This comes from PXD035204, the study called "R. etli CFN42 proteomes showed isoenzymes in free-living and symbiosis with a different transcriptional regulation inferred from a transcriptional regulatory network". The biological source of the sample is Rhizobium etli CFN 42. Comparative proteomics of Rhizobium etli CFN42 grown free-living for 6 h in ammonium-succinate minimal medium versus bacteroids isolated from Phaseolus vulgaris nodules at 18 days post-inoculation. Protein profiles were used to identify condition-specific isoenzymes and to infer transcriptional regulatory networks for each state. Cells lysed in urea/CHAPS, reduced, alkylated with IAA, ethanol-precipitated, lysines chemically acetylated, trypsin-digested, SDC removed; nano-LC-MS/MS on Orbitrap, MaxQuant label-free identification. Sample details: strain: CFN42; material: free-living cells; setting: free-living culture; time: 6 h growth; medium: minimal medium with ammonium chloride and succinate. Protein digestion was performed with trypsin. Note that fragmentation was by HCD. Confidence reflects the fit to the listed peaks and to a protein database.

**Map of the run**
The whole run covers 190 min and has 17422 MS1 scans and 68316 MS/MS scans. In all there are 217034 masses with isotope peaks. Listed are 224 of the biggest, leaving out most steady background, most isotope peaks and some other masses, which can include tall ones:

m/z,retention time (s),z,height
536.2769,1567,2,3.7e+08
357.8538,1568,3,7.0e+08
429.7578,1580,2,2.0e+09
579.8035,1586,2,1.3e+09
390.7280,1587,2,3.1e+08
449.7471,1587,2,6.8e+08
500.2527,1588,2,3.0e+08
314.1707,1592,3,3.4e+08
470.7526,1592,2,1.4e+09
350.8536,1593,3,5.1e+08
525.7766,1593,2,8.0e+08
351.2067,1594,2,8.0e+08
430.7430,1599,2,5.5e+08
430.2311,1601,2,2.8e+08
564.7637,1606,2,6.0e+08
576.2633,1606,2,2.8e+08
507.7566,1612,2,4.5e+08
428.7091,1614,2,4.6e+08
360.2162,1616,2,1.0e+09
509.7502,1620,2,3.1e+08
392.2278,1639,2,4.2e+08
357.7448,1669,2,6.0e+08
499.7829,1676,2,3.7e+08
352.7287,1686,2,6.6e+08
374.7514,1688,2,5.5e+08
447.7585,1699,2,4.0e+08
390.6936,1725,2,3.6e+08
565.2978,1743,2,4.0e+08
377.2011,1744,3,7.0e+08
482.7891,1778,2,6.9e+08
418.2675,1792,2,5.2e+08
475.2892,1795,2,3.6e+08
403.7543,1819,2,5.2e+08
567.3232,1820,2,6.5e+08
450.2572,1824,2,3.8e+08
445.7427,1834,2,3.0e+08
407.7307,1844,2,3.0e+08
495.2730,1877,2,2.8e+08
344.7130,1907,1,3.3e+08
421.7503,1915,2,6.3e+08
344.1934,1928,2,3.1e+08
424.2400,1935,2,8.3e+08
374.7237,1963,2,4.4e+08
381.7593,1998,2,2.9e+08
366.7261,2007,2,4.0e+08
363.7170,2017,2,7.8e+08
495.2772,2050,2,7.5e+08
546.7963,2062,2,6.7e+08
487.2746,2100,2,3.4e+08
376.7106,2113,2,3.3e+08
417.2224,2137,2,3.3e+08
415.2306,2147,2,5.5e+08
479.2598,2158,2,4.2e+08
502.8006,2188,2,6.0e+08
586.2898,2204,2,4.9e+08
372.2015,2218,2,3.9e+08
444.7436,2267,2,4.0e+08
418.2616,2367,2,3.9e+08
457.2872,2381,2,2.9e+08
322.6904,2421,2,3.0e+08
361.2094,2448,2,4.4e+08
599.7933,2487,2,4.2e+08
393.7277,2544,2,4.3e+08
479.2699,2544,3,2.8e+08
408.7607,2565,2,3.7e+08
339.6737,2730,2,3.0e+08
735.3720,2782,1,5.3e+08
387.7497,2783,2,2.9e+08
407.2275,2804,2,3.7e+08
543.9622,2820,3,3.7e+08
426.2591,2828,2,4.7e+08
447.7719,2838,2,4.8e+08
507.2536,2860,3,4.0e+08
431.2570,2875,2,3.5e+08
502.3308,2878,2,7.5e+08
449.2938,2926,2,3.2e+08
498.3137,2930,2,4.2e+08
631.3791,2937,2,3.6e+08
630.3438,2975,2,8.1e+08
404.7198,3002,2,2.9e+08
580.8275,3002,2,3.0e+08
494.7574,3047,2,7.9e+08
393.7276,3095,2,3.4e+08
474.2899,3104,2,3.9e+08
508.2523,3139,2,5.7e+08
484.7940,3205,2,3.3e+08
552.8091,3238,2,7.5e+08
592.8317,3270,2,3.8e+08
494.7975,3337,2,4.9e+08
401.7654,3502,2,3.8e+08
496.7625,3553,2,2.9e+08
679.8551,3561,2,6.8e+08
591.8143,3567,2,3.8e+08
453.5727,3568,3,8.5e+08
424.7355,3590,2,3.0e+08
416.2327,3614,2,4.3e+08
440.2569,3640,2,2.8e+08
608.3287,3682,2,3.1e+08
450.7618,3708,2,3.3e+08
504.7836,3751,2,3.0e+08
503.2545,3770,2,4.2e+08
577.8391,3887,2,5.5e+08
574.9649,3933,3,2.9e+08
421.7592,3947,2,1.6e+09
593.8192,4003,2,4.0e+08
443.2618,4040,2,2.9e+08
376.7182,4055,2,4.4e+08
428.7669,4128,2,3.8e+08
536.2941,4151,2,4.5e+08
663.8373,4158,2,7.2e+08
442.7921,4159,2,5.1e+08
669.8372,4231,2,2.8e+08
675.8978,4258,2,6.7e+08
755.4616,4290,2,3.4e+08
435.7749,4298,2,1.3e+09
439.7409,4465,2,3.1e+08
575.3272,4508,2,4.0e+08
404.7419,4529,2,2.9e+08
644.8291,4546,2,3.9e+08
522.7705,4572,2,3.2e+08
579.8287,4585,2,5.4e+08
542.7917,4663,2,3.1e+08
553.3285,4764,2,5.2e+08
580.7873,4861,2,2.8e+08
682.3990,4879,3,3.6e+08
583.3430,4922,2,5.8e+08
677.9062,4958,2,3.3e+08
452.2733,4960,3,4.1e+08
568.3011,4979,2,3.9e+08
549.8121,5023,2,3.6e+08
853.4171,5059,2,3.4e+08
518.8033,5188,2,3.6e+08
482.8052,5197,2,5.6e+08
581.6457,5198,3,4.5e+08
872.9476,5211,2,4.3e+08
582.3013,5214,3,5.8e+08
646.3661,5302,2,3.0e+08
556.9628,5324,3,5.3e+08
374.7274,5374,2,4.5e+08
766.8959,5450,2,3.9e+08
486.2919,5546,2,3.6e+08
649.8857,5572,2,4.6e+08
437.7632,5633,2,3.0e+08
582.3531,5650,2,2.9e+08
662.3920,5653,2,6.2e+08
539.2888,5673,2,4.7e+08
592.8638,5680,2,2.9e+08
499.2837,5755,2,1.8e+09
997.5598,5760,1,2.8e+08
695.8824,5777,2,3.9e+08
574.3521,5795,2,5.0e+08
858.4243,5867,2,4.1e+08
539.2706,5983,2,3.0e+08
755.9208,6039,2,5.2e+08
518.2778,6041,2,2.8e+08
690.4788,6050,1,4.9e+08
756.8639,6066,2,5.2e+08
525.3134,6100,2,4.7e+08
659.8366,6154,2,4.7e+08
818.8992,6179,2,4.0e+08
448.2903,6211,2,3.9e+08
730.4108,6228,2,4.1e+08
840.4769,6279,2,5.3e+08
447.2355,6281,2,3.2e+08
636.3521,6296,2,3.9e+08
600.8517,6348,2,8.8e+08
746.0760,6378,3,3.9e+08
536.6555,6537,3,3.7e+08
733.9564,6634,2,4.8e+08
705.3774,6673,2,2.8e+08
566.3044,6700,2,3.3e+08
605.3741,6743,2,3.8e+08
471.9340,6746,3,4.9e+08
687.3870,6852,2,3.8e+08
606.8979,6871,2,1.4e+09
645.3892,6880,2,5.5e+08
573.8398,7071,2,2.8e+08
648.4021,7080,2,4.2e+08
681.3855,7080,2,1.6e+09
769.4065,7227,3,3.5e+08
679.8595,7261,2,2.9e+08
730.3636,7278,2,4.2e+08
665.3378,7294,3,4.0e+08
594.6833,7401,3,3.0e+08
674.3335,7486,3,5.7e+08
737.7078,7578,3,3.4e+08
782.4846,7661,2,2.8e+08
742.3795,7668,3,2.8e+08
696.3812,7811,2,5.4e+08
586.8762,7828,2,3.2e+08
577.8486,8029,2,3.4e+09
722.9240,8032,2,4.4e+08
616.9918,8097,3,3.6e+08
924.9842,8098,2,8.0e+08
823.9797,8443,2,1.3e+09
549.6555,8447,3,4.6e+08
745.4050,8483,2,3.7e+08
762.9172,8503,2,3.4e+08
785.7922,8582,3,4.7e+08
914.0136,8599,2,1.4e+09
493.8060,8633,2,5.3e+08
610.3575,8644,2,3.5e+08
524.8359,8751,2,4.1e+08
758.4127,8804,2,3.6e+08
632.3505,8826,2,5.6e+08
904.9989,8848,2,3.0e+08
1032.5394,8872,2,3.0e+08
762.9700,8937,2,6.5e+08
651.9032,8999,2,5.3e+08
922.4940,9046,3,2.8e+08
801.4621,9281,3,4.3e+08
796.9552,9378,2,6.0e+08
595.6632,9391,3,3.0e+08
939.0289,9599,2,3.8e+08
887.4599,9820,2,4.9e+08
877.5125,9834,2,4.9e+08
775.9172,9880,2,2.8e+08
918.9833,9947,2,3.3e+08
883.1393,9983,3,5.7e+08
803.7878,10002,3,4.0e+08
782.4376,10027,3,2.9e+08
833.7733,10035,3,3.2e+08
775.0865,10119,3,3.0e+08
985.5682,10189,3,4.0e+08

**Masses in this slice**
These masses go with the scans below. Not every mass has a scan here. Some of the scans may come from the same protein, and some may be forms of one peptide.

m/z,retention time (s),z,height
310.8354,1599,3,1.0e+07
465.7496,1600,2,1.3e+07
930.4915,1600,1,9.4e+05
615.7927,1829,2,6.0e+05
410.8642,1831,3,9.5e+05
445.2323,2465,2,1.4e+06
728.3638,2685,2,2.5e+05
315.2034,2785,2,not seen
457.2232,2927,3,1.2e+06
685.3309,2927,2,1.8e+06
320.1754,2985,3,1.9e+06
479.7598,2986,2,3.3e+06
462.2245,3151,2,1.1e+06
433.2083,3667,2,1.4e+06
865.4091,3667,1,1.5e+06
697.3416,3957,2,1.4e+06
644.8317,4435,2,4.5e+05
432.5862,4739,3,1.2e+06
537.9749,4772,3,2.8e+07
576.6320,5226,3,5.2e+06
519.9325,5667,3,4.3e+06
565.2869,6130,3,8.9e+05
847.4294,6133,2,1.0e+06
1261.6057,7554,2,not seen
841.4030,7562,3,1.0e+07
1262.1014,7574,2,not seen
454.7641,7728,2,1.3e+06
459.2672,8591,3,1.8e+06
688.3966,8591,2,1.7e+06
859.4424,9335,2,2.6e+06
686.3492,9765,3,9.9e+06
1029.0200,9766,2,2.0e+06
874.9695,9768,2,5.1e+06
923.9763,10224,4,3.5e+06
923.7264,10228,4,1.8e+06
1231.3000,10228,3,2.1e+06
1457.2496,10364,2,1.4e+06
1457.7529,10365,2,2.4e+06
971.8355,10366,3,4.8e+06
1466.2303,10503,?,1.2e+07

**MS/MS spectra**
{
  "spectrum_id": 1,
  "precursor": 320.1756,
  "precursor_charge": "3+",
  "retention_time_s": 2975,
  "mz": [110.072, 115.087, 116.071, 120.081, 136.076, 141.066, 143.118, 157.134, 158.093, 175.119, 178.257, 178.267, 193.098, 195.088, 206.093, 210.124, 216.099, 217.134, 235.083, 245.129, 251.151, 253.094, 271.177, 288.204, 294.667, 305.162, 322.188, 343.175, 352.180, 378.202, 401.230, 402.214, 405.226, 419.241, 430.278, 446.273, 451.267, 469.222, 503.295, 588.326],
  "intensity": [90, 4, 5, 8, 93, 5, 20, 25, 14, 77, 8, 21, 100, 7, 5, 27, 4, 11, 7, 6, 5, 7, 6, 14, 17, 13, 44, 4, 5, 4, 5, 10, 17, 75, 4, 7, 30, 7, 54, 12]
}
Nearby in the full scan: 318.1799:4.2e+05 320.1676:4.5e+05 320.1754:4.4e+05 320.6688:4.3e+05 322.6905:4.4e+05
Shortlist:
1) AIADHYLR (confidence 99%)
Source protein: Chorismate synthase (aroC, Q2KBP0)
What each peak is: 136.076 -> immonium Y, 110.072 -> immonium H, 175.119 -> y(1)+, 451.267 -> y(3)+, 157.134 -> a(2)+, 294.667 -> y(4)++, 288.204 -> y(2)+, 158.093 -> y(1)-NH3+, 588.326 -> y(4)+, 253.094 -> internal DH, 271.177 -> y(2)-NH3+, 352.180 -> y(5)++, 343.175 -> y(5)-H2O++

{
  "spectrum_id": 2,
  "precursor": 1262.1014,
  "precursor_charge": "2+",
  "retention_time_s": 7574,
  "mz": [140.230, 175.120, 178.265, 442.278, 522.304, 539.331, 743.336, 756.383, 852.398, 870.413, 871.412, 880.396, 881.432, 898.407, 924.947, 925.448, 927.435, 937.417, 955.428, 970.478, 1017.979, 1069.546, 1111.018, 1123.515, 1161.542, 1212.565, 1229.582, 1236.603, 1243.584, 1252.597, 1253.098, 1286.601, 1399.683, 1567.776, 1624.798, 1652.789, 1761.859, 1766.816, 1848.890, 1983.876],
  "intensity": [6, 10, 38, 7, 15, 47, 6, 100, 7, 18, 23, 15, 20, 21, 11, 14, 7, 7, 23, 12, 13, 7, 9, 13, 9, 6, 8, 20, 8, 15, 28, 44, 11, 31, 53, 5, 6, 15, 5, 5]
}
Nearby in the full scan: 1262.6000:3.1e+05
Shortlist:
1) VTTWGESHGPALGC[Carbamidomethyl]VVDGC[Carbamidomethyl]PPGLR selected as M+1 (confidence 99%)
Source protein: Chorismate synthase (aroC, Q2KBP0)
What each peak is: 756.383 -> y(7)+, 1624.798 -> y(16)+, 539.331 -> y(5)+, 1286.601 -> y(12)+, 1567.776 -> y(15)+, 1253.098 -> parent-NH3++, 871.412 -> y(8)+, 955.428 -> b(9)+, 898.407 -> b(8)+, 881.432 -> y(17)++, 1236.603 -> b(12)+, 870.413 -> a(8)+, 1252.597 -> parent-H2O++, 1766.816 -> b(17)+, 522.304 -> y(5)-NH3+, 880.396 -> b(8)-H2O+, 925.448 -> y(18)++ isotope, 1017.979 -> y(20)++, 1123.515 -> b(11)+, 970.478 -> y(9)+, 924.947 -> y(18)++, 1399.683 -> y(13)+, 175.120 -> y(1)+, 1111.018 -> y(21)++, 1161.542 -> y(22)++, 1229.582 -> y(11)+, 1069.546 -> y(10)+, 927.435 -> a(9)+, 442.278 -> y(4)+, 937.417 -> b(9)-H2O+, 1761.859 -> y(17)+, 743.336 -> b(7)-H2O+, 1848.890 -> y(18)+, 1983.876 -> b(19)+

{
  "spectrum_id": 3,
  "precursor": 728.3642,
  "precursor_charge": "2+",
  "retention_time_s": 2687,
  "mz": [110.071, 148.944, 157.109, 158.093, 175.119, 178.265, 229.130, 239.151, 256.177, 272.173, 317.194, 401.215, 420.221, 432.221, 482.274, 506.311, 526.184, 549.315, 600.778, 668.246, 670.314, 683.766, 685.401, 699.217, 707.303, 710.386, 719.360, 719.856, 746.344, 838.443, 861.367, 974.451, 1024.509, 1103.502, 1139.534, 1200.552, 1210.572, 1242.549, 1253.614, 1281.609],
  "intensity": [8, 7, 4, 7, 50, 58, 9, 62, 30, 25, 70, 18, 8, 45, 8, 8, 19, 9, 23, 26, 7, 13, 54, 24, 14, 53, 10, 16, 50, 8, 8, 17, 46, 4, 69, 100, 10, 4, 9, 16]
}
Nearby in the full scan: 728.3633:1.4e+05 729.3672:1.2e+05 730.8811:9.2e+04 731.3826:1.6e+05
Shortlist:
1) VRPEIDQADDAAR (confidence 99%)
Source protein: Uncharacterized protein (GGE46_005697, A0A7W7EH25)
What each peak is: 1200.552 -> y(11)+, 317.194 -> y(3)+, 1139.534 -> b(10)+, 239.151 -> b(2)-NH3+, 710.386 -> b(6)+, 175.119 -> y(1)+, 746.344 -> y(7)+, 1024.509 -> b(9)+, 432.221 -> y(4)+, 256.177 -> b(2)+, 600.778 -> y(11)++, 974.451 -> y(9)+, 719.856 -> parent-NH3++, 1281.609 -> b(12)+, 719.360 -> parent-H2O++, 1210.572 -> b(11)+, 229.130 -> y(2)-NH3+, 1253.614 -> a(12)+, 838.443 -> b(7)+, 861.367 -> y(8)+, 482.274 -> b(4)+, 158.093 -> y(1)-NH3+, 670.314 -> y(12)-NH3++, 157.109 -> y(1)-H2O+, 1103.502 -> y(10)+

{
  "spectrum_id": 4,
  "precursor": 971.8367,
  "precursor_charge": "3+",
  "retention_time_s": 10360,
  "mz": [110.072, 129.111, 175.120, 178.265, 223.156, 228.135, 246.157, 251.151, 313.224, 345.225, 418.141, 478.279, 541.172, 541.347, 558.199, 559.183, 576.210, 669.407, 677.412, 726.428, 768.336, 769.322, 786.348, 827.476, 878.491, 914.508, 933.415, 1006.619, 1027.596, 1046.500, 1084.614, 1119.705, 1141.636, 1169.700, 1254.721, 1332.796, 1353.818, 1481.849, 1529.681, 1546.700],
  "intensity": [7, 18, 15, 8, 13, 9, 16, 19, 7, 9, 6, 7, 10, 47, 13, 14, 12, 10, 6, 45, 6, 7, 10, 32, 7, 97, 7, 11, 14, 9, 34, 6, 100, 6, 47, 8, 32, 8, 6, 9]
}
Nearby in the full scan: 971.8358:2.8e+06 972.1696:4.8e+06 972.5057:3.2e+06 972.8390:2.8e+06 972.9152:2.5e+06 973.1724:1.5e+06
Shortlist:
1) MGNDGTPIFLSNNAGGILGGISTGQPVVAR (confidence 99%)
Source protein: Chorismate synthase (aroC, Q2KBP0)
What each peak is: 1141.636 -> y(12)+, 914.508 -> y(9)+, 541.347 -> y(5)+, 1254.721 -> y(13)+, 726.428 -> y(7)+, 1084.614 -> y(11)+, 827.476 -> y(8)+, 246.157 -> y(2)+, 175.120 -> y(1)+, 1027.596 -> y(10)+, 559.183 -> b(6)-NH3+, 558.199 -> b(6)-H2O+, 576.210 -> b(6)+, 669.407 -> y(6)+, 786.348 -> b(8)+, 1046.500 -> b(10)+, 345.225 -> y(3)+, 1546.700 -> b(16)+, 228.135 -> internal GGI, 1481.849 -> y(16)+, 769.322 -> b(8)-NH3+, 933.415 -> b(9)+, 418.141 -> b(4)+, 768.336 -> b(8)-H2O+, 1529.681 -> b(16)-NH3+

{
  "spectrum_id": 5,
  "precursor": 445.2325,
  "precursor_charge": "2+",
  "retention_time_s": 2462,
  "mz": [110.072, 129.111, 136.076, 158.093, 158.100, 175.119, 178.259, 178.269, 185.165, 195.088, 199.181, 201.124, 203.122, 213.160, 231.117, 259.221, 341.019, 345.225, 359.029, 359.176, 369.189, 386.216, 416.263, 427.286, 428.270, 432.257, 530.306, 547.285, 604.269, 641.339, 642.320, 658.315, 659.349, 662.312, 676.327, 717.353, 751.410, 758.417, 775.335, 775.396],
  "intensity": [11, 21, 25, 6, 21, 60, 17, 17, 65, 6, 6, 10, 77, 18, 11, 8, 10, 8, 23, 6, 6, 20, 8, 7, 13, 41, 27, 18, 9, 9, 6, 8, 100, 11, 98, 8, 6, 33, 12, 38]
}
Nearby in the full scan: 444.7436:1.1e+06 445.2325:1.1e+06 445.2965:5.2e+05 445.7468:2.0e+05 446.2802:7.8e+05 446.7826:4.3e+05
Shortlist:
1) MVENAGIR (confidence 99%)
Source protein: Probable transcriptional regulator protein, DeoR family (RHE_PE00290, Q2K0T1)
What each peak is: 659.349 -> y(6)+, 203.122 -> a(2)+, 175.119 -> y(1)+, 758.417 -> y(7)+, 530.306 -> y(5)+, 231.117 -> b(2)+, 641.339 -> y(6)-H2O+, 345.225 -> y(3)+, 416.263 -> y(4)+, 642.320 -> y(6)-NH3+, 158.093 -> y(1)-NH3+

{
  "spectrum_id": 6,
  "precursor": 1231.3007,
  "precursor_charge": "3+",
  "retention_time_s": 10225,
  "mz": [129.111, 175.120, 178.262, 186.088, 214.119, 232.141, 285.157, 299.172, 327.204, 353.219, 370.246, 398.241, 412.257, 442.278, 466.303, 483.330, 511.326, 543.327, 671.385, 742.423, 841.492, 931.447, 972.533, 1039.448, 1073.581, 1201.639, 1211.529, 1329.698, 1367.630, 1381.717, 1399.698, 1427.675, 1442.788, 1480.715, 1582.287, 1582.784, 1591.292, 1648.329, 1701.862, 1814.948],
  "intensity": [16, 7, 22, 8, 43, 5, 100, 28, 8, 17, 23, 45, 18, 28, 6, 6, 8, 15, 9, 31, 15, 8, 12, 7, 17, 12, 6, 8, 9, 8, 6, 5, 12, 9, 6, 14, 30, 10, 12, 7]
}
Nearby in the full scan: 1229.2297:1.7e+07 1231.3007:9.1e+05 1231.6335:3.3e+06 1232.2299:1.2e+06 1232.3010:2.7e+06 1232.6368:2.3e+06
Shortlist:
1) VNAILPGMVETEGTHTAGVIGSDLQQTMVAQTPLGR (confidence 99%)
Source protein: Probable 3-oxoacyl-[acyl-carrier protein] reductase protein (RHE_CH01047, Q2KBD0)
What each peak is: 285.157 -> b(3)+, 398.241 -> b(4)+, 214.119 -> b(2)+, 742.423 -> y(7)+, 1591.292 -> y(31)++, 442.278 -> y(4)+, 299.172 -> internal NAI, 370.246 -> a(4)+, 412.257 -> internal NAIL, 1073.581 -> y(10)+, 543.327 -> y(5)+, 841.492 -> y(8)+, 1582.784 -> y(31)-NH3++, 1701.862 -> y(16)+, 972.533 -> y(9)+, 1201.639 -> y(11)+, 1442.788 -> y(13)+, 671.385 -> y(6)+, 186.088 -> internal NA, 511.326 -> b(5)+, 327.204 -> internal GVIG, 1329.698 -> y(12)+, 175.120 -> y(1)+, 1814.948 -> y(17)+, 1582.287 -> y(31)-H2O++, 483.330 -> a(5)+, 232.141 -> y(2)+

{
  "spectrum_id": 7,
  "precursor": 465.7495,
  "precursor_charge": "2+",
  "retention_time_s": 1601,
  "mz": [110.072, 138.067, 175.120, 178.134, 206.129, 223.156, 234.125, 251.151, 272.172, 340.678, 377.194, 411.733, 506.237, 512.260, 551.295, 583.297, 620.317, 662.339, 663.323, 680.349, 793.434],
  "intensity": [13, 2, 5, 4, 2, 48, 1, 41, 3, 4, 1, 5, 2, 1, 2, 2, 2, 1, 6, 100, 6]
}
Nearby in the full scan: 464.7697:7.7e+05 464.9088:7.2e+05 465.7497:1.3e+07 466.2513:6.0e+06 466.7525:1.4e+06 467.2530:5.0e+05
Shortlist:
1) HLPAAHER (confidence 99%)
Source protein: Ribosomal RNA small subunit methyltransferase H (rsmH, Q2K6B3)
What each peak is: 680.349 -> y(6)+, 223.156 -> a(2)+, 251.151 -> b(2)+, 110.072 -> immonium H, 793.434 -> y(7)+, 663.323 -> y(6)-NH3+, 175.120 -> y(1)+, 340.678 -> y(6)++, 506.237 -> internal PAAHE, 583.297 -> y(5)+, 512.260 -> y(4)+, 377.194 -> internal PAAH, 662.339 -> y(6)-H2O+

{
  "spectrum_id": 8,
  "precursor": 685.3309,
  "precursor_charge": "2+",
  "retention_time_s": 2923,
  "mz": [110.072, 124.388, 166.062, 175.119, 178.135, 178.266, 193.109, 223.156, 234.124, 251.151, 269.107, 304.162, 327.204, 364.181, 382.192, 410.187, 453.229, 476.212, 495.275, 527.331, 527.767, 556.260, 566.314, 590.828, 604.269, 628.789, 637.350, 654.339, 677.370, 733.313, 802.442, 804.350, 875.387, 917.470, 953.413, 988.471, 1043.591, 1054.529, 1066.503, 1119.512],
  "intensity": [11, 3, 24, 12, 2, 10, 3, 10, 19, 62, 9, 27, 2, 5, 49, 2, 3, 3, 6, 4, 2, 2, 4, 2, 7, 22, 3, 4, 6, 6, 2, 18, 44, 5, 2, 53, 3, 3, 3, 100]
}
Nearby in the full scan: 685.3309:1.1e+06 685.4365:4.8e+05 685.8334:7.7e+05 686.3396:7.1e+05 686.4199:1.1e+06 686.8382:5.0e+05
Shortlist:
1) IHMIAAEQGDER (confidence 99%)
Source protein: L-asparagine permease protein (ansP, Q2K0Y9)
What each peak is: 1119.512 -> y(10)+, 251.151 -> b(2)+, 988.471 -> y(9)+, 382.192 -> b(3)+, 875.387 -> y(8)+, 304.162 -> y(2)+, 628.789 -> y(11)++, 804.350 -> y(7)+, 175.119 -> y(1)+, 110.072 -> immonium H, 223.156 -> a(2)+, 269.107 -> internal HM, 604.269 -> y(5)+, 733.313 -> y(6)+, 495.275 -> b(4)+, 364.181 -> b(3)-H2O+, 566.314 -> b(5)+, 453.229 -> internal HMIA, 637.350 -> b(6)+, 1066.503 -> b(10)+, 476.212 -> y(4)+

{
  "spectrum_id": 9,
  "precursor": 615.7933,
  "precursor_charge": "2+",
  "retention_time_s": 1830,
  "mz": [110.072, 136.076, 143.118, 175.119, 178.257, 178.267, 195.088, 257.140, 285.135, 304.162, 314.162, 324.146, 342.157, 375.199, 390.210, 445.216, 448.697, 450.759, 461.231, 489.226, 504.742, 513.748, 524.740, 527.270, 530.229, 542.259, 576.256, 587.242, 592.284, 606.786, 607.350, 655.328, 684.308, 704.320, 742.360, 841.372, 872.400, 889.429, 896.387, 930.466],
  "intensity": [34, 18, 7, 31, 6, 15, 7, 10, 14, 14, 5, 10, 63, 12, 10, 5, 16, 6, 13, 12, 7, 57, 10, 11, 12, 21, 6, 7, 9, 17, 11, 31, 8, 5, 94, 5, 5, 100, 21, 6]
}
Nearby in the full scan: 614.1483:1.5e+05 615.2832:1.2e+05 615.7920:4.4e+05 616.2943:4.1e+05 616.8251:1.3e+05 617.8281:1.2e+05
Shortlist:
1) FGHFSGAHSQR (confidence 99%)
Source protein: Glycosyltransferase protein (redB, Q2K032)
What each peak is: 889.429 -> y(8)+, 742.360 -> y(7)+, 342.157 -> b(3)+, 513.748 -> y(9)++, 110.072 -> immonium H, 175.119 -> y(1)+, 655.328 -> y(6)+, 542.259 -> y(10)++, 606.786 -> parent-H2O++, 285.135 -> internal HF, 461.231 -> a(4)+, 489.226 -> b(4)+, 527.270 -> y(4)+, 324.146 -> b(3)-H2O+, 390.210 -> y(3)+, 257.140 -> internal HF-CO, 195.088 -> internal GH, 504.742 -> y(9)-H2O++, 576.256 -> b(5)+, 841.372 -> b(8)+, 872.400 -> y(8)-NH3+, 314.162 -> a(3)+, 445.216 -> y(8)++, 704.320 -> b(7)+

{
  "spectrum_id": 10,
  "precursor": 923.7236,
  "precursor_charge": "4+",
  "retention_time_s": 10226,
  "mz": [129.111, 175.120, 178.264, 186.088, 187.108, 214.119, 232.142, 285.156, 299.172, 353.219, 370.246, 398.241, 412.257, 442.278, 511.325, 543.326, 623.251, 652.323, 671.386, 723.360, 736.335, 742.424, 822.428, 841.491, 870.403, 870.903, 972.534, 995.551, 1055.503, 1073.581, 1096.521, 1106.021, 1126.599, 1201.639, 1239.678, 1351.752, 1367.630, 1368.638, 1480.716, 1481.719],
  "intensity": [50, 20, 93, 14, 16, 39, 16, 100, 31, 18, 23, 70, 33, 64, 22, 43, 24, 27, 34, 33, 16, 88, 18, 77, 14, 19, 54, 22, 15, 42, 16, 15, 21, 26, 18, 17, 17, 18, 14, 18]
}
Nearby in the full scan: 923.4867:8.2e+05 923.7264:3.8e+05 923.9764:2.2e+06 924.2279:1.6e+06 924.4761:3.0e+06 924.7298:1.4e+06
Same neutral mass as scan 6, at another charge and at about the same time. Shared peaks include that scan's y(4)+, y(5)+, y(6)+, y(7)+, y(8)+, y(9)+, y(10)+ and y(11)+.
Shortlist:
1) VNAILPGMVETEGTHTAGVIGSDLQQTMVAQTPLGR (confidence 90%)
Source protein: Probable 3-oxoacyl-[acyl-carrier protein] reductase protein (RHE_CH01047, Q2KBD0)
What each peak is: 285.156 -> b(3)+, 742.424 -> y(7)+, 841.491 -> y(8)+, 398.241 -> b(4)+, 442.278 -> y(4)+, 972.534 -> y(9)+, 543.326 -> y(5)+, 1073.581 -> y(10)+, 214.119 -> b(2)+, 671.386 -> y(6)+, 412.257 -> internal NAIL, 299.172 -> internal NAI, 1201.639 -> y(11)+, 370.246 -> a(4)+, 511.325 -> b(5)+, 175.120 -> y(1)+, 232.142 -> y(2)+, 186.088 -> internal NA

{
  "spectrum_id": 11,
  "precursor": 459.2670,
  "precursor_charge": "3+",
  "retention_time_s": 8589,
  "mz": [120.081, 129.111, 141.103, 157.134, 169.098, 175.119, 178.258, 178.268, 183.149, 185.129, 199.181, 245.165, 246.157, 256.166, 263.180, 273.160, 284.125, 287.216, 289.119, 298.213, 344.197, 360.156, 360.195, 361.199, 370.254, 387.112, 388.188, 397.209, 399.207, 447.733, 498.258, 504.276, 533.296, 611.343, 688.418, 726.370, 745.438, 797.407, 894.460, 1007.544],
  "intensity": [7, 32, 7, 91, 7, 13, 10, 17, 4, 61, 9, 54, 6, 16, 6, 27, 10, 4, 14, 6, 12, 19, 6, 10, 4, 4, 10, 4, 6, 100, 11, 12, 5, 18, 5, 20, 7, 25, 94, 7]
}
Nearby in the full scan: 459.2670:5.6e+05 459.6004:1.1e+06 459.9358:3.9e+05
Shortlist:
1) ALALLPADLHWR (confidence 99%)
Source protein: Glycosyltransferase protein (redB, Q2K032)
What each peak is: 447.733 -> y(7)++, 894.460 -> y(7)+, 157.134 -> a(2)+, 185.129 -> b(2)+, 797.407 -> y(6)+, 726.370 -> y(5)+, 611.343 -> y(4)+, 256.166 -> b(3)+, 175.119 -> y(1)+, 504.276 -> y(8)++, 498.258 -> y(3)+, 284.125 -> internal PAD, 361.199 -> y(2)+, 1007.544 -> y(8)+, 169.098 -> internal PA, 141.103 -> internal PA-CO, 298.213 -> internal LAL, 399.207 -> y(6)++, 397.209 -> internal LPAD

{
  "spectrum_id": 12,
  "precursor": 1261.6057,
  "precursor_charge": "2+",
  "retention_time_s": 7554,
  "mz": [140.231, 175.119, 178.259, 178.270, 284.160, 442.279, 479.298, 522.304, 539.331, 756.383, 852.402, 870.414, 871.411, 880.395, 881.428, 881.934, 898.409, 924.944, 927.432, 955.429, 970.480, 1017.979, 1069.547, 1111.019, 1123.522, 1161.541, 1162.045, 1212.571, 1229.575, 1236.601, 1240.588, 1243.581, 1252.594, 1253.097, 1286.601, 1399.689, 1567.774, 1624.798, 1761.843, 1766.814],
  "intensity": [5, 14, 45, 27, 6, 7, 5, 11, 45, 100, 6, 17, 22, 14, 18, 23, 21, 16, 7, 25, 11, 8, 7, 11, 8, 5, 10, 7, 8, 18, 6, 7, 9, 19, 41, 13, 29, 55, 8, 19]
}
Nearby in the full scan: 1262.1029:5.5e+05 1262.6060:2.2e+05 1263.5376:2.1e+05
Shortlist:
1) VTTWGESHGPALGC[Carbamidomethyl]VVDGC[Carbamidomethyl]PPGLR (confidence 99%)
Source protein: Chorismate synthase (aroC, Q2KBP0)
What each peak is: 756.383 -> y(7)+, 1624.798 -> y(16)+, 539.331 -> y(5)+, 1286.601 -> y(12)+, 1567.774 -> y(15)+, 955.429 -> b(9)+, 881.934 -> y(17)++ isotope, 871.411 -> y(8)+, 898.409 -> b(8)+, 1253.097 -> parent-NH3++, 1766.814 -> b(17)+, 1236.601 -> b(12)+, 881.428 -> y(17)++, 870.414 -> a(8)+, 924.944 -> y(18)++, 175.119 -> y(1)+, 880.395 -> b(8)-H2O+, 1399.689 -> y(13)+, 1111.019 -> y(21)++, 970.480 -> y(9)+, 522.304 -> y(5)-NH3+, 1162.045 -> y(22)++ isotope, 1252.594 -> parent-H2O++, 1017.979 -> y(20)++, 1229.575 -> y(11)+, 1123.522 -> b(11)+, 1761.843 -> y(17)+, 442.279 -> y(4)+, 927.432 -> a(9)+, 1069.547 -> y(10)+, 284.160 -> b(3)-H2O+, 1161.541 -> y(22)++

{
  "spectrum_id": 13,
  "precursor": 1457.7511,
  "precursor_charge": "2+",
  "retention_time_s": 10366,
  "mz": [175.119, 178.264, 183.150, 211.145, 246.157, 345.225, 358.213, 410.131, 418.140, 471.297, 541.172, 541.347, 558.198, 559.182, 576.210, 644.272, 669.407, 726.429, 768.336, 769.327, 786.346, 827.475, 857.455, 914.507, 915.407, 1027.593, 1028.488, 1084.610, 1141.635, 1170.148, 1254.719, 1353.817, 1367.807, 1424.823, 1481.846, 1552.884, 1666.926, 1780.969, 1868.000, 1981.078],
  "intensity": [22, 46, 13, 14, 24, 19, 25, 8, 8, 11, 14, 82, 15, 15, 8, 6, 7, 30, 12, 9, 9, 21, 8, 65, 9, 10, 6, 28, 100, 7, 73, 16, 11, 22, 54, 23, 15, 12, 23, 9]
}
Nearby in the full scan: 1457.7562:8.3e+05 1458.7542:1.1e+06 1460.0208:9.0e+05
Shortlist:
1) MGNDGTPIFLSNNAGGILGGISTGQPVVAR selected as M+1 (confidence 99%)
Source protein: Chorismate synthase (aroC, Q2KBP0)
What each peak is: 1141.635 -> y(12)+, 541.347 -> y(5)+, 1254.719 -> y(13)+, 914.507 -> y(9)+, 1481.846 -> y(16)+, 726.429 -> y(7)+, 1084.610 -> y(11)+, 358.213 -> internal PIF, 246.157 -> y(2)+, 1868.000 -> y(20)+, 1552.884 -> y(17)+, 175.119 -> y(1)+, 1424.823 -> y(15)+, 827.475 -> y(8)+, 345.225 -> y(3)+, 558.198 -> b(6)-H2O+, 559.182 -> b(6)-NH3+, 1666.926 -> y(18)+, 211.145 -> internal PI, 183.150 -> internal PI-CO, 768.336 -> b(8)-H2O+, 1780.969 -> y(19)+, 1367.807 -> y(14)+, 471.297 -> internal PIFL, 1027.593 -> y(10)+, 1981.078 -> y(21)+, 786.346 -> b(8)+, 769.327 -> b(8)-NH3+, 915.407 -> b(9)-H2O+, 418.140 -> b(4)+, 576.210 -> b(6)+, 669.407 -> y(6)+, 1028.488 -> b(10)-H2O+

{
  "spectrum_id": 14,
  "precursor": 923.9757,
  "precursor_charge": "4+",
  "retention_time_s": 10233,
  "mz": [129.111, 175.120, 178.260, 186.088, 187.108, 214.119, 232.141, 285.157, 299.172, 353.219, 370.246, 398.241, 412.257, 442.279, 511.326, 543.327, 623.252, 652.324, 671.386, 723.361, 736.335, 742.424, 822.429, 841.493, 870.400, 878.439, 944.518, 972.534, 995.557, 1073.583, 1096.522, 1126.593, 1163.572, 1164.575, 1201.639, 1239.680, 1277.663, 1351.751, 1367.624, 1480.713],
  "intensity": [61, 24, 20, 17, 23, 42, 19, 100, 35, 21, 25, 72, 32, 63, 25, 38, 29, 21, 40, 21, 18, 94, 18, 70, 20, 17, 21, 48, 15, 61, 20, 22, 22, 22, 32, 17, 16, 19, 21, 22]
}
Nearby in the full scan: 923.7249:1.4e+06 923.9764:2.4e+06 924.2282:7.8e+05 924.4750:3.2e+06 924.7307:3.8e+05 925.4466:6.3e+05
Shortlist:
1) VNAILPGMVETEGTHTAGVIGSDLQQTMVAQTPLGR selected as M+1 (confidence 90%)
Source protein: Probable 3-oxoacyl-[acyl-carrier protein] reductase protein (RHE_CH01047, Q2KBD0)
What each peak is: 285.157 -> b(3)+, 742.424 -> y(7)+, 398.241 -> b(4)+, 841.493 -> y(8)+, 442.279 -> y(4)+, 1073.583 -> y(10)+, 972.534 -> y(9)+, 214.119 -> b(2)+, 671.386 -> y(6)+, 543.327 -> y(5)+, 299.172 -> internal NAI, 412.257 -> internal NAIL, 1201.639 -> y(11)+, 370.246 -> a(4)+, 511.326 -> b(5)+, 175.120 -> y(1)+, 232.141 -> y(2)+, 186.088 -> internal NA

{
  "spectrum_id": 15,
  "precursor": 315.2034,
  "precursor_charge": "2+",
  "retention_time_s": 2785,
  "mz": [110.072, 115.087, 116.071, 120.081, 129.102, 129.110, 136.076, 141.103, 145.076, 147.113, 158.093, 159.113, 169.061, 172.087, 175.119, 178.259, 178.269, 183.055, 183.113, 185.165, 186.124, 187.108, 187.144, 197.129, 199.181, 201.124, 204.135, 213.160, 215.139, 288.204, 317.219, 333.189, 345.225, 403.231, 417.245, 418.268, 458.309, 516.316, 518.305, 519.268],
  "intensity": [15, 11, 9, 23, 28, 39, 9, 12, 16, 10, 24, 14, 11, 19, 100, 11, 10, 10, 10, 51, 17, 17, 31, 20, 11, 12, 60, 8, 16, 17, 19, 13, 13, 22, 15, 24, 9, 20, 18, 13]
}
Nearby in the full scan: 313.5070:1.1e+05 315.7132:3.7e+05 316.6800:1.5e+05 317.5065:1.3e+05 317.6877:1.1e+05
Shortlist: unassigned

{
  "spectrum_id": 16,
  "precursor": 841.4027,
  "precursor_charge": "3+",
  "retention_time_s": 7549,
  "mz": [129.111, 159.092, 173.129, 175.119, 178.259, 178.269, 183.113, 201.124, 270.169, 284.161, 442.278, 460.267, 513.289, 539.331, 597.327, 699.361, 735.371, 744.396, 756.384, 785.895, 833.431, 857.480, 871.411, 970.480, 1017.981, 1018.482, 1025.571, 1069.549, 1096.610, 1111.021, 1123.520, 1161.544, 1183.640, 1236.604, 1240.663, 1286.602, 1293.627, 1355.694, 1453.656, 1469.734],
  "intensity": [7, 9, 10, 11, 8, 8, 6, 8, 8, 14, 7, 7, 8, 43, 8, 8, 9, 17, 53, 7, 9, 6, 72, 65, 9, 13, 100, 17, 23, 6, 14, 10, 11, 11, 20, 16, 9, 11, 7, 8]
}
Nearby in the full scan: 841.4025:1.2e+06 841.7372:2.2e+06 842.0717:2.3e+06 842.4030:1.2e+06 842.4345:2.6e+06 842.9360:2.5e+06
Same neutral mass as scan 12, at another charge and at about the same time. Recurring here: scan 12's y(7)+, y(8)+, y(9)+, y(10)+, y(12)+, y(20)++, y(21)++ and y(22)++.
Shortlist:
1) VTTWGESHGPALGC[Carbamidomethyl]VVDGC[Carbamidomethyl]PPGLR (confidence 99%)
Source protein: Chorismate synthase (aroC, Q2KBP0)
What each peak is: 871.411 -> y(8)+, 970.480 -> y(9)+, 756.384 -> y(7)+, 539.331 -> y(5)+, 1069.549 -> y(10)+, 1286.602 -> y(12)+, 284.161 -> b(3)-H2O+, 1123.520 -> b(11)+, 1018.482 -> y(20)++ isotope, 1236.604 -> b(12)+, 175.119 -> y(1)+, 173.129 -> a(2)+, 1161.544 -> y(22)++, 1293.627 -> b(13)+, 159.092 -> immonium W, 1017.981 -> y(20)++, 699.361 -> y(6)+, 270.169 -> y(5)++, 201.124 -> b(2)+, 1453.656 -> b(14)+, 442.278 -> y(4)+, 1111.021 -> y(21)++, 183.113 -> b(2)-H2O+

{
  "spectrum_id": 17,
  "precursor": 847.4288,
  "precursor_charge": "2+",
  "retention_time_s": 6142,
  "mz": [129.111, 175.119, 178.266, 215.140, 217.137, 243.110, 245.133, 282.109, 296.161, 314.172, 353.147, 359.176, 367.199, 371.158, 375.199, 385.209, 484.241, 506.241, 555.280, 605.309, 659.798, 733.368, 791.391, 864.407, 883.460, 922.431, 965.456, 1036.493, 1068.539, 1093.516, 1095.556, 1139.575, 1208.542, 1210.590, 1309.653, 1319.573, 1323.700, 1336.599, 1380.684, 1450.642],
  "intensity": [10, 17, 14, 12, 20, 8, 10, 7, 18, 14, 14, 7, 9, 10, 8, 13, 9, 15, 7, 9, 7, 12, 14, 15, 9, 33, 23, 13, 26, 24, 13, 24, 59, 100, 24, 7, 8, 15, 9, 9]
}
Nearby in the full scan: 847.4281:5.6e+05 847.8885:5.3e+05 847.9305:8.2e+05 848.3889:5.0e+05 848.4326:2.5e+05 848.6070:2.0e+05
Shortlist:
1) DPSAIAAGQAMVAAHAGR (confidence 90%)
Source protein: Ribosomal RNA small subunit methyltransferase H (rsmH, Q2K6B3)
What each peak is: 1068.539 -> y(11)+, 1139.575 -> y(12)+, 175.119 -> y(1)+, 353.147 -> b(4)-H2O+, 371.158 -> b(4)+, 883.460 -> y(9)+, 484.241 -> b(5)+, 1323.700 -> y(14)+, 555.280 -> b(6)+, 282.109 -> b(3)-H2O+

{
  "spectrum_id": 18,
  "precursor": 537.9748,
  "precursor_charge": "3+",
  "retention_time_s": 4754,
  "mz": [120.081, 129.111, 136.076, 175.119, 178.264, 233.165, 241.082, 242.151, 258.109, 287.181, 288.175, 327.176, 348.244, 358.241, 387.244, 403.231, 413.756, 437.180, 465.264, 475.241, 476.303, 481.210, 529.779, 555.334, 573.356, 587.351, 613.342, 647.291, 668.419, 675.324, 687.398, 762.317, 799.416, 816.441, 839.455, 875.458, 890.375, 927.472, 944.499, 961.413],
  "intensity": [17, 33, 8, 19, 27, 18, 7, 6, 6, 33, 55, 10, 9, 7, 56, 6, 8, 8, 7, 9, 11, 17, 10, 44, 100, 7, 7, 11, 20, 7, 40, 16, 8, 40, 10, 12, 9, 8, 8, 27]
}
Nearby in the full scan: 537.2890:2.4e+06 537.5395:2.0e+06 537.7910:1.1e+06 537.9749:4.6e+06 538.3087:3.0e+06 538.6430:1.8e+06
Shortlist: unknown

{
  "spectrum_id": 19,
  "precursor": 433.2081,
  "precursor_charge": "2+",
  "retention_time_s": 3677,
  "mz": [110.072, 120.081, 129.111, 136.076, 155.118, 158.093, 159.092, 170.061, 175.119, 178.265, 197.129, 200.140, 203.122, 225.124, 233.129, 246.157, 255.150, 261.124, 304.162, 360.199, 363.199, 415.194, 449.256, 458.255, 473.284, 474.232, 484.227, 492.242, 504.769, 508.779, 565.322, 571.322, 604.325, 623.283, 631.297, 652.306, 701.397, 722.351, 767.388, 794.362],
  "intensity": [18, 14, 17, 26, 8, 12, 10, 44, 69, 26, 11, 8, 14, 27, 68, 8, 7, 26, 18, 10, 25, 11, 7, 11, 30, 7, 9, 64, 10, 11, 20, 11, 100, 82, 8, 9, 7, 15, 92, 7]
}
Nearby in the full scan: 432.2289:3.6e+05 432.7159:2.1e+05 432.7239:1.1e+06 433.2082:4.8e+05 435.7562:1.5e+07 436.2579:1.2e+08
Shortlist:
1) [Acetyl]-TVMESTR (confidence 99%)
Source protein: L-asparagine permease protein (ansP, Q2K0Y9)
What each peak is: 623.283 -> y(5)+, 175.119 -> y(1)+, 492.242 -> y(4)+, 225.124 -> b(2)-H2O+, 363.199 -> y(3)+, 722.351 -> y(6)+, 158.093 -> y(1)-NH3+, 474.232 -> y(4)-H2O+

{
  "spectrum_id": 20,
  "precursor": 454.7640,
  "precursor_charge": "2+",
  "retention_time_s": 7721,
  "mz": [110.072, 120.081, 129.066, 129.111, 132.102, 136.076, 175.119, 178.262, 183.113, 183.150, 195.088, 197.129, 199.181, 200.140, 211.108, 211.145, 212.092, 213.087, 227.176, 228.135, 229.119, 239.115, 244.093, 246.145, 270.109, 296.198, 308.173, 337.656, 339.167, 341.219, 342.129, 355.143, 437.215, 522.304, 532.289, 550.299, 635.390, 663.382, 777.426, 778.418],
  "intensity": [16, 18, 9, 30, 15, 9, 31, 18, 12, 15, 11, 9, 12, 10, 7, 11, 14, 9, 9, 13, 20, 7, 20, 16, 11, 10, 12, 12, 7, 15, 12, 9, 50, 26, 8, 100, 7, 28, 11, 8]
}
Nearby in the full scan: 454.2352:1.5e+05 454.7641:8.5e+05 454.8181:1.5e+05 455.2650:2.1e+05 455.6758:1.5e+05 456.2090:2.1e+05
Shortlist:
1) HGIEILNI (confidence 99%)
Source protein: Hypothetical conserved protein (RHE_PE00379, Q2K120)
What each peak is: 550.299 -> b(5)+, 437.215 -> b(4)+, 663.382 -> b(6)+, 522.304 -> a(5)+, 229.119 -> y(2)-NH3+, 246.145 -> y(2)+, 110.072 -> immonium H, 341.219 -> y(3)-H2O+, 132.102 -> y(1)+, 228.135 -> y(2)-H2O+, 308.173 -> b(3)+, 199.181 -> internal IL-CO, 195.088 -> b(2)+, 777.426 -> b(7)+, 227.176 -> internal IL, 532.289 -> b(5)-H2O+, 635.390 -> a(6)+

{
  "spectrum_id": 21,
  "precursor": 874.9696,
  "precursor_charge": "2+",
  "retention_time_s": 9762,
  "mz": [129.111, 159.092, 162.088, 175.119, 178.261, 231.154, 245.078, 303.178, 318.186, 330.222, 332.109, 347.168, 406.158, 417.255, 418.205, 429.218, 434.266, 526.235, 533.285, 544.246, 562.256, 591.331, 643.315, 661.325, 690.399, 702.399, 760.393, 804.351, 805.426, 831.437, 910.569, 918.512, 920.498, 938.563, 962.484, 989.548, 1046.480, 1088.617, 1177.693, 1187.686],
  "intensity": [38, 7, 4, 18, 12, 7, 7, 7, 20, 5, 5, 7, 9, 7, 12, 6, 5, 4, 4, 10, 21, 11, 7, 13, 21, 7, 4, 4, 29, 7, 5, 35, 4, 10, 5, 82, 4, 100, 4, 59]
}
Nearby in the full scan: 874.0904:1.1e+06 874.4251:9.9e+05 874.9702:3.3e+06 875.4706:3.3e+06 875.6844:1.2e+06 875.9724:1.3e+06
Shortlist: unknown

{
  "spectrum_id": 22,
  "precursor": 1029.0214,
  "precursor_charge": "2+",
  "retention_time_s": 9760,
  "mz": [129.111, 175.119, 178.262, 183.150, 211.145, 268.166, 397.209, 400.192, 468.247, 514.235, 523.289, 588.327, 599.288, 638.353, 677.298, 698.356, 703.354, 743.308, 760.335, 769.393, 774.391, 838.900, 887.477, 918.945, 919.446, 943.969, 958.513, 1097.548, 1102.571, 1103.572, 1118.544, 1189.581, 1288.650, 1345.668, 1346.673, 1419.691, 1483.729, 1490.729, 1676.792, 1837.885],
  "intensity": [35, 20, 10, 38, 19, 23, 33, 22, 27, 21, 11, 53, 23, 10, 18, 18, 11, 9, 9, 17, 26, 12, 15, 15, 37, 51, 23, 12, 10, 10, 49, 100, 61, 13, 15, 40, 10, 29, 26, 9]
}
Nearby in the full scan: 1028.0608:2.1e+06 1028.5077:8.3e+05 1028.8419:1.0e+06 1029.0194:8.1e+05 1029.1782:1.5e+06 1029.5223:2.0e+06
Shortlist:
1) AVPIGEAMVAC[Carbamidomethyl]AIADHYLR (confidence 99%)
Source protein: Chorismate synthase (aroC, Q2KBP0)
What each peak is: 1189.581 -> y(10)+, 1288.650 -> y(11)+, 588.327 -> y(4)+, 943.969 -> y(17)++, 1118.544 -> y(9)+, 1419.691 -> y(12)+, 183.150 -> internal PI-CO, 397.209 -> internal PIGE, 1490.729 -> y(13)+, 468.247 -> internal PIGEA, 774.391 -> y(6)+, 1676.792 -> y(15)+, 599.288 -> internal PIGEAM, 958.513 -> y(8)+, 268.166 -> b(3)+, 175.119 -> y(1)+, 211.145 -> internal PI, 769.393 -> b(8)+, 887.477 -> y(7)+, 838.900 -> y(15)++, 703.354 -> y(5)+, 638.353 -> b(7)+

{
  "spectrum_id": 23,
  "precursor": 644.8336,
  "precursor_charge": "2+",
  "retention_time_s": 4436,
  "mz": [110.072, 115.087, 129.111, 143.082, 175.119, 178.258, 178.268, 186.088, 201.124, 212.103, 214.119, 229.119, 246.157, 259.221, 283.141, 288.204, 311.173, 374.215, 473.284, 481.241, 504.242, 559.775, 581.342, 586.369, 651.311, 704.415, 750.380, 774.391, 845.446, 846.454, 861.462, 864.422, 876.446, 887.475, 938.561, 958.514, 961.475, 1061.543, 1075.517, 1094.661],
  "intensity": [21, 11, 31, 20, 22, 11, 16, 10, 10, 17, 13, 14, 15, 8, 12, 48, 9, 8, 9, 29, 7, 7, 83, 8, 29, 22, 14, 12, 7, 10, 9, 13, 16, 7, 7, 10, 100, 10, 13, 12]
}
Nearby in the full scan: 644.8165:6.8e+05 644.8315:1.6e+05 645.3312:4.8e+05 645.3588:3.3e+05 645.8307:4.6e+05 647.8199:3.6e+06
Against scan 22, this peptide measures about 768.38 Da lighter. The peaks in common include scan 22's y(1)+, y(6)+, y(7)+ and y(8)+. Moved by the same mass, divided by the ion's charge: scan 22's y(17)++ to 559.775 (y(9)++ here).
Shortlist:
1) VAC[Carbamidomethyl]AIADHYLR (confidence 90%)
Source protein: Chorismate synthase (aroC, Q2KBP0)
What each peak is: 288.204 -> y(2)+, 175.119 -> y(1)+, 110.072 -> immonium H, 774.391 -> y(6)+, 958.514 -> y(8)+, 887.475 -> y(7)+, 559.775 -> y(9)++

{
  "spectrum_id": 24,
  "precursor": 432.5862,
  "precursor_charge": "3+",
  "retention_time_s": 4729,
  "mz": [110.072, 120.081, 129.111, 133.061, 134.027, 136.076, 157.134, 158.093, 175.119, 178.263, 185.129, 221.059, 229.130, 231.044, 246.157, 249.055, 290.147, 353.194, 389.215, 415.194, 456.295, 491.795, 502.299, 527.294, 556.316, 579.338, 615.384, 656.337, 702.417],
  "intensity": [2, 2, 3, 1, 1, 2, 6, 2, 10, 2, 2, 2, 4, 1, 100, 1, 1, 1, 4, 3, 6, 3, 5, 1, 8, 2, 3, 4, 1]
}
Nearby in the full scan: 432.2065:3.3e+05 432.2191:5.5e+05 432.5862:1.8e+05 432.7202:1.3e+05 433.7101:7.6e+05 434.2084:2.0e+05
Shortlist:
1) ALEAAIRDPALR (confidence 90%)
Source protein: Glycosyltransferase protein (redB, Q2K032)
What each peak is: 175.119 -> y(1)+, 556.316 -> y(10)++, 456.295 -> y(4)+, 157.134 -> a(2)+, 491.795 -> y(9)++, 158.093 -> y(1)-NH3+, 185.129 -> b(2)+

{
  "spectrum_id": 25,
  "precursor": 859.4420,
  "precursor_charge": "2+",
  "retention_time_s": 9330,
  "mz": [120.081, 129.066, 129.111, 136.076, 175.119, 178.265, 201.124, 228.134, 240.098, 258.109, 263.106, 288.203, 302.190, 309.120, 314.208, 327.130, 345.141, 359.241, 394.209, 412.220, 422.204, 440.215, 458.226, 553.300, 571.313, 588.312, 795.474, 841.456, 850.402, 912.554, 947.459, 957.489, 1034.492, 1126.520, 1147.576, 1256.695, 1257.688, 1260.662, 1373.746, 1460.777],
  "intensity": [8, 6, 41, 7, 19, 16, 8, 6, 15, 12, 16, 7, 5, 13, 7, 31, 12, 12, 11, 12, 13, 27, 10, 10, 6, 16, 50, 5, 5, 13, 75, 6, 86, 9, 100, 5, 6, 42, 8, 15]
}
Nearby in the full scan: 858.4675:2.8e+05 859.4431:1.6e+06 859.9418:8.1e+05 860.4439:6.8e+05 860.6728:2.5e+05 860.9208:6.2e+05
Shortlist:
1) EQSLILSPFDNDAIR (confidence 99%)
Source protein: Probable transcriptional regulator protein, DeoR family (RHE_PE00290, Q2K0T1)
What each peak is: 1147.576 -> y(10)+, 1034.492 -> y(9)+, 947.459 -> y(8)+, 1260.662 -> y(11)+, 327.130 -> b(3)-H2O+, 440.215 -> b(4)-H2O+, 175.119 -> y(1)+, 588.312 -> y(5)+, 1460.777 -> y(13)+, 240.098 -> b(2)-H2O+, 359.241 -> y(3)+, 345.141 -> b(3)+, 258.109 -> b(2)+, 458.226 -> b(4)+, 553.300 -> b(5)-H2O+, 1373.746 -> y(12)+, 120.081 -> immonium F, 201.124 -> internal SL, 288.203 -> y(2)+, 314.208 -> internal SLI, 571.313 -> b(5)+, 850.402 -> y(7)+

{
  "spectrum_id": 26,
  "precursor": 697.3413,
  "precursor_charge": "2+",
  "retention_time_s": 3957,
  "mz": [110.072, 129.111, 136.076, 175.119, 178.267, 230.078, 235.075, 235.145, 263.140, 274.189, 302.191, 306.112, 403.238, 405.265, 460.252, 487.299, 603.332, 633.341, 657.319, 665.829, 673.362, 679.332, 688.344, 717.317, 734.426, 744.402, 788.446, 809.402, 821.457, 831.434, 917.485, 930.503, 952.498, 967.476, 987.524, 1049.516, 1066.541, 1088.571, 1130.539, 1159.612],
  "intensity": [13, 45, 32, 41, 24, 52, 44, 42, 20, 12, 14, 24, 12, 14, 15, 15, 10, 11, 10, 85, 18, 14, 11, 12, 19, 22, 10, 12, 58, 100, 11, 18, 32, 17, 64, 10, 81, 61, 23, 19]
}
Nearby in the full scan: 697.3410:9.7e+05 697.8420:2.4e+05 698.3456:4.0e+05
Shortlist:
1) M[Oxidation]SATGVSAADVVNR (confidence 99%)
Source protein: Ribosomal RNA small subunit methyltransferase H (rsmH, Q2K6B3)
What each peak is: 831.434 -> y(8)+, 987.524 -> y(10)+, 1088.571 -> y(11)+, 235.075 -> b(2)+, 175.119 -> y(1)+, 306.112 -> b(3)+, 744.402 -> y(7)+, 1159.612 -> y(12)+, 930.503 -> y(9)+, 673.362 -> y(6)+, 487.299 -> y(4)+, 688.344 -> parent-H2O++, 657.319 -> b(8)-CH4SO+

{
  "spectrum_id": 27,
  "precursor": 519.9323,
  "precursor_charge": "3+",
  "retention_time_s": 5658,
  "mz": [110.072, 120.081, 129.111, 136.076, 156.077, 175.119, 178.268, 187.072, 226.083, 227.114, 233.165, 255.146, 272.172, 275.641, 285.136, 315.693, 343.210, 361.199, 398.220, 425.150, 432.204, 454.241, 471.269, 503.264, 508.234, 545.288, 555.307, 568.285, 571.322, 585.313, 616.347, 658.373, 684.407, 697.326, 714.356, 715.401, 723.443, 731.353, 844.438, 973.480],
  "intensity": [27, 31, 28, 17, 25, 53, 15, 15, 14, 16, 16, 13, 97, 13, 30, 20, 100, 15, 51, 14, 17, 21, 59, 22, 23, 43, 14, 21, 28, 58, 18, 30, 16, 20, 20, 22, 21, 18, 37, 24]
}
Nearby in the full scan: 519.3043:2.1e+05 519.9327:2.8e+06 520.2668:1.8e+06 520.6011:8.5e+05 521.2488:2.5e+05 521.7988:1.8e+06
Shortlist:
1) IFHFLGEENQAPR (confidence 99%)
Source protein: Ribosomal RNA small subunit methyltransferase H (rsmH, Q2K6B3)
What each peak is: 343.210 -> y(3)+, 272.172 -> y(2)+, 471.269 -> y(4)+, 585.313 -> y(5)+, 175.119 -> y(1)+, 398.220 -> b(3)+, 545.288 -> b(4)+, 844.438 -> b(7)+, 120.081 -> immonium F, 285.136 -> internal FH, 658.373 -> b(5)+, 110.072 -> immonium H, 973.480 -> b(8)+, 715.401 -> b(6)+, 568.285 -> y(5)-NH3+, 454.241 -> y(4)-NH3+, 697.326 -> y(6)-NH3+, 714.356 -> y(6)+, 432.204 -> internal FHF, 233.165 -> a(2)+, 187.072 -> internal GE, 255.146 -> y(2)-NH3+

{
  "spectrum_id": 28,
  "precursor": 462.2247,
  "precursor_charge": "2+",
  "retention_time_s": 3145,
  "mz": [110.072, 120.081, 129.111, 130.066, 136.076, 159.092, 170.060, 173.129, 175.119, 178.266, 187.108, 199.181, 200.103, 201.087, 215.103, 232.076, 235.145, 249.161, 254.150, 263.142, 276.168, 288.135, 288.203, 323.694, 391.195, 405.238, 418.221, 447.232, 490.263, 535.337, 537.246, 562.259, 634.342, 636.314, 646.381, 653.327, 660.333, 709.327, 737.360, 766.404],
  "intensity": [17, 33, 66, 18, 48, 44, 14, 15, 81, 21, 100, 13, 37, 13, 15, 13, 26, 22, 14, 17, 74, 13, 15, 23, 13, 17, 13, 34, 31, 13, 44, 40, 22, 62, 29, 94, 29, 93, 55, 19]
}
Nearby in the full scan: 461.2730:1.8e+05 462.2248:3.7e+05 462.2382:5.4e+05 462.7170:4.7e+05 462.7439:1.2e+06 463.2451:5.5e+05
Shortlist:
1) WTVTC[Carbamidomethyl]TR (confidence 98%)
Source protein: Glycosyltransferase protein (redB, Q2K032)
What each peak is: 175.119 -> y(1)+, 276.168 -> y(2)+, 636.314 -> y(5)+, 737.360 -> y(6)+, 159.092 -> immonium W, 537.246 -> y(4)+, 288.135 -> b(2)+

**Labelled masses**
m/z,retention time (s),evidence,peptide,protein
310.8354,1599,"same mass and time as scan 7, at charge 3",HLPAAHER,rsmH
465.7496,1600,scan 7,HLPAAHER,rsmH
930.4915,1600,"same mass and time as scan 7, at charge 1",HLPAAHER,rsmH
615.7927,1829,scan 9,FGHFSGAHSQR,redB
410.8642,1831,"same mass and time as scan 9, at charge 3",FGHFSGAHSQR,redB
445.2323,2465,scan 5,MVENAGIR,"Probable transcriptional regulator protein, DeoR family (Q2K0T1)"
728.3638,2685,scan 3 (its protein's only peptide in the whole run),VRPEIDQADDAAR,Uncharacterized protein (A0A7W7EH25) (rests on one peptide)
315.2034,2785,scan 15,not assigned,-
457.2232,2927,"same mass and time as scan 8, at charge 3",IHMIAAEQGDER,ansP
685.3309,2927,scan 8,IHMIAAEQGDER,ansP
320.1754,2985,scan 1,AIADHYLR,aroC
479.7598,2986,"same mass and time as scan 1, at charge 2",AIADHYLR,aroC
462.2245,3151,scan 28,WTVTC[Carbamidomethyl]TR,redB
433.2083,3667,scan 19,[Acetyl]-TVMESTR,ansP
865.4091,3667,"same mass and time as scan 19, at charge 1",[Acetyl]-TVMESTR,ansP
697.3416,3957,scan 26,M[Oxidation]SATGVSAADVVNR,rsmH
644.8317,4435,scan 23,VAC[Carbamidomethyl]AIADHYLR,aroC
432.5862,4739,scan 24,ALEAAIRDPALR,redB
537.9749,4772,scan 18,not assigned,-
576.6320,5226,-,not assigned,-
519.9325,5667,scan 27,IFHFLGEENQAPR,rsmH
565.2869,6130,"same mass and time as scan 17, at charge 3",DPSAIAAGQAMVAAHAGR,rsmH
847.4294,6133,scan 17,DPSAIAAGQAMVAAHAGR,rsmH
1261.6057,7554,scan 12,VTTWGESHGPALGC[Carbamidomethyl]VVDGC[Carbamidomethyl]PPGLR,aroC
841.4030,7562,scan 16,VTTWGESHGPALGC[Carbamidomethyl]VVDGC[Carbamidomethyl]PPGLR,aroC
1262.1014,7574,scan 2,VTTWGESHGPALGC[Carbamidomethyl]VVDGC[Carbamidomethyl]PPGLR selected as M+1,aroC
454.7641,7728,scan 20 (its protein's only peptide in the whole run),HGIEILNI,Hypothetical conserved protein (Q2K120) (rests on one peptide)
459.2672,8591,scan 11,ALALLPADLHWR,redB
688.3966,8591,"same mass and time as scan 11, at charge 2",ALALLPADLHWR,redB
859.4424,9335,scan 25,EQSLILSPFDNDAIR,"Probable transcriptional regulator protein, DeoR family (Q2K0T1)"
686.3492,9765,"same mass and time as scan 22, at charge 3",AVPIGEAMVAC[Carbamidomethyl]AIADHYLR,aroC
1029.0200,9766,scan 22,AVPIGEAMVAC[Carbamidomethyl]AIADHYLR,aroC
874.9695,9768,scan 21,not assigned,-
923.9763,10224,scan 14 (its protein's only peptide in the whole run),VNAILPGMVETEGTHTAGVIGSDLQQTMVAQTPLGR selected as M+1,Probable 3-oxoacyl-[acyl-carrier protein] reductase protein (Q2KBD0) (rests on one peptide)
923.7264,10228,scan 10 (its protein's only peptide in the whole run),VNAILPGMVETEGTHTAGVIGSDLQQTMVAQTPLGR,Probable 3-oxoacyl-[acyl-carrier protein] reductase protein (Q2KBD0) (rests on one peptide)
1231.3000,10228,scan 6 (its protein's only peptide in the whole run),VNAILPGMVETEGTHTAGVIGSDLQQTMVAQTPLGR,Probable 3-oxoacyl-[acyl-carrier protein] reductase protein (Q2KBD0) (rests on one peptide)
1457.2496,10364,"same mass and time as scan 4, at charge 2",MGNDGTPIFLSNNAGGILGGISTGQPVVAR,aroC
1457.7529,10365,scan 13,MGNDGTPIFLSNNAGGILGGISTGQPVVAR selected as M+1,aroC
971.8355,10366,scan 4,MGNDGTPIFLSNNAGGILGGISTGQPVVAR,aroC
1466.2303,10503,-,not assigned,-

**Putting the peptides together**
- Scans 1, 2, 4, 12, 13, 16, 22 and 23: 5 peptides of Chorismate synthase (aroC, Q2KBP0). These scans cover residues 12-35, 270-299 and 338-356 of its 365 residues.
- Scans 5 and 25: 2 peptides of Probable transcriptional regulator protein, DeoR family (RHE_PE00290, Q2K0T1). These scans cover residues 151-165 and 244-251 of its 270 residues.
- Scans 7, 17, 26 and 27: 4 peptides of Ribosomal RNA small subunit methyltransferase H (rsmH, Q2K6B3). These scans cover residues 66-83, 136-149, 158-170 and 273-280 of its 341 residues.
- Scans 8 and 19: 2 peptides of L-asparagine permease protein (ansP, Q2K0Y9). These scans cover residues 2-8 and 473-484 of its 490 residues.
- Scans 9, 11, 24 and 28: 4 peptides of Glycosyltransferase protein (redB, Q2K032). These scans cover residues 136-142, 170-180, 209-220 and 328-339 of its 375 residues.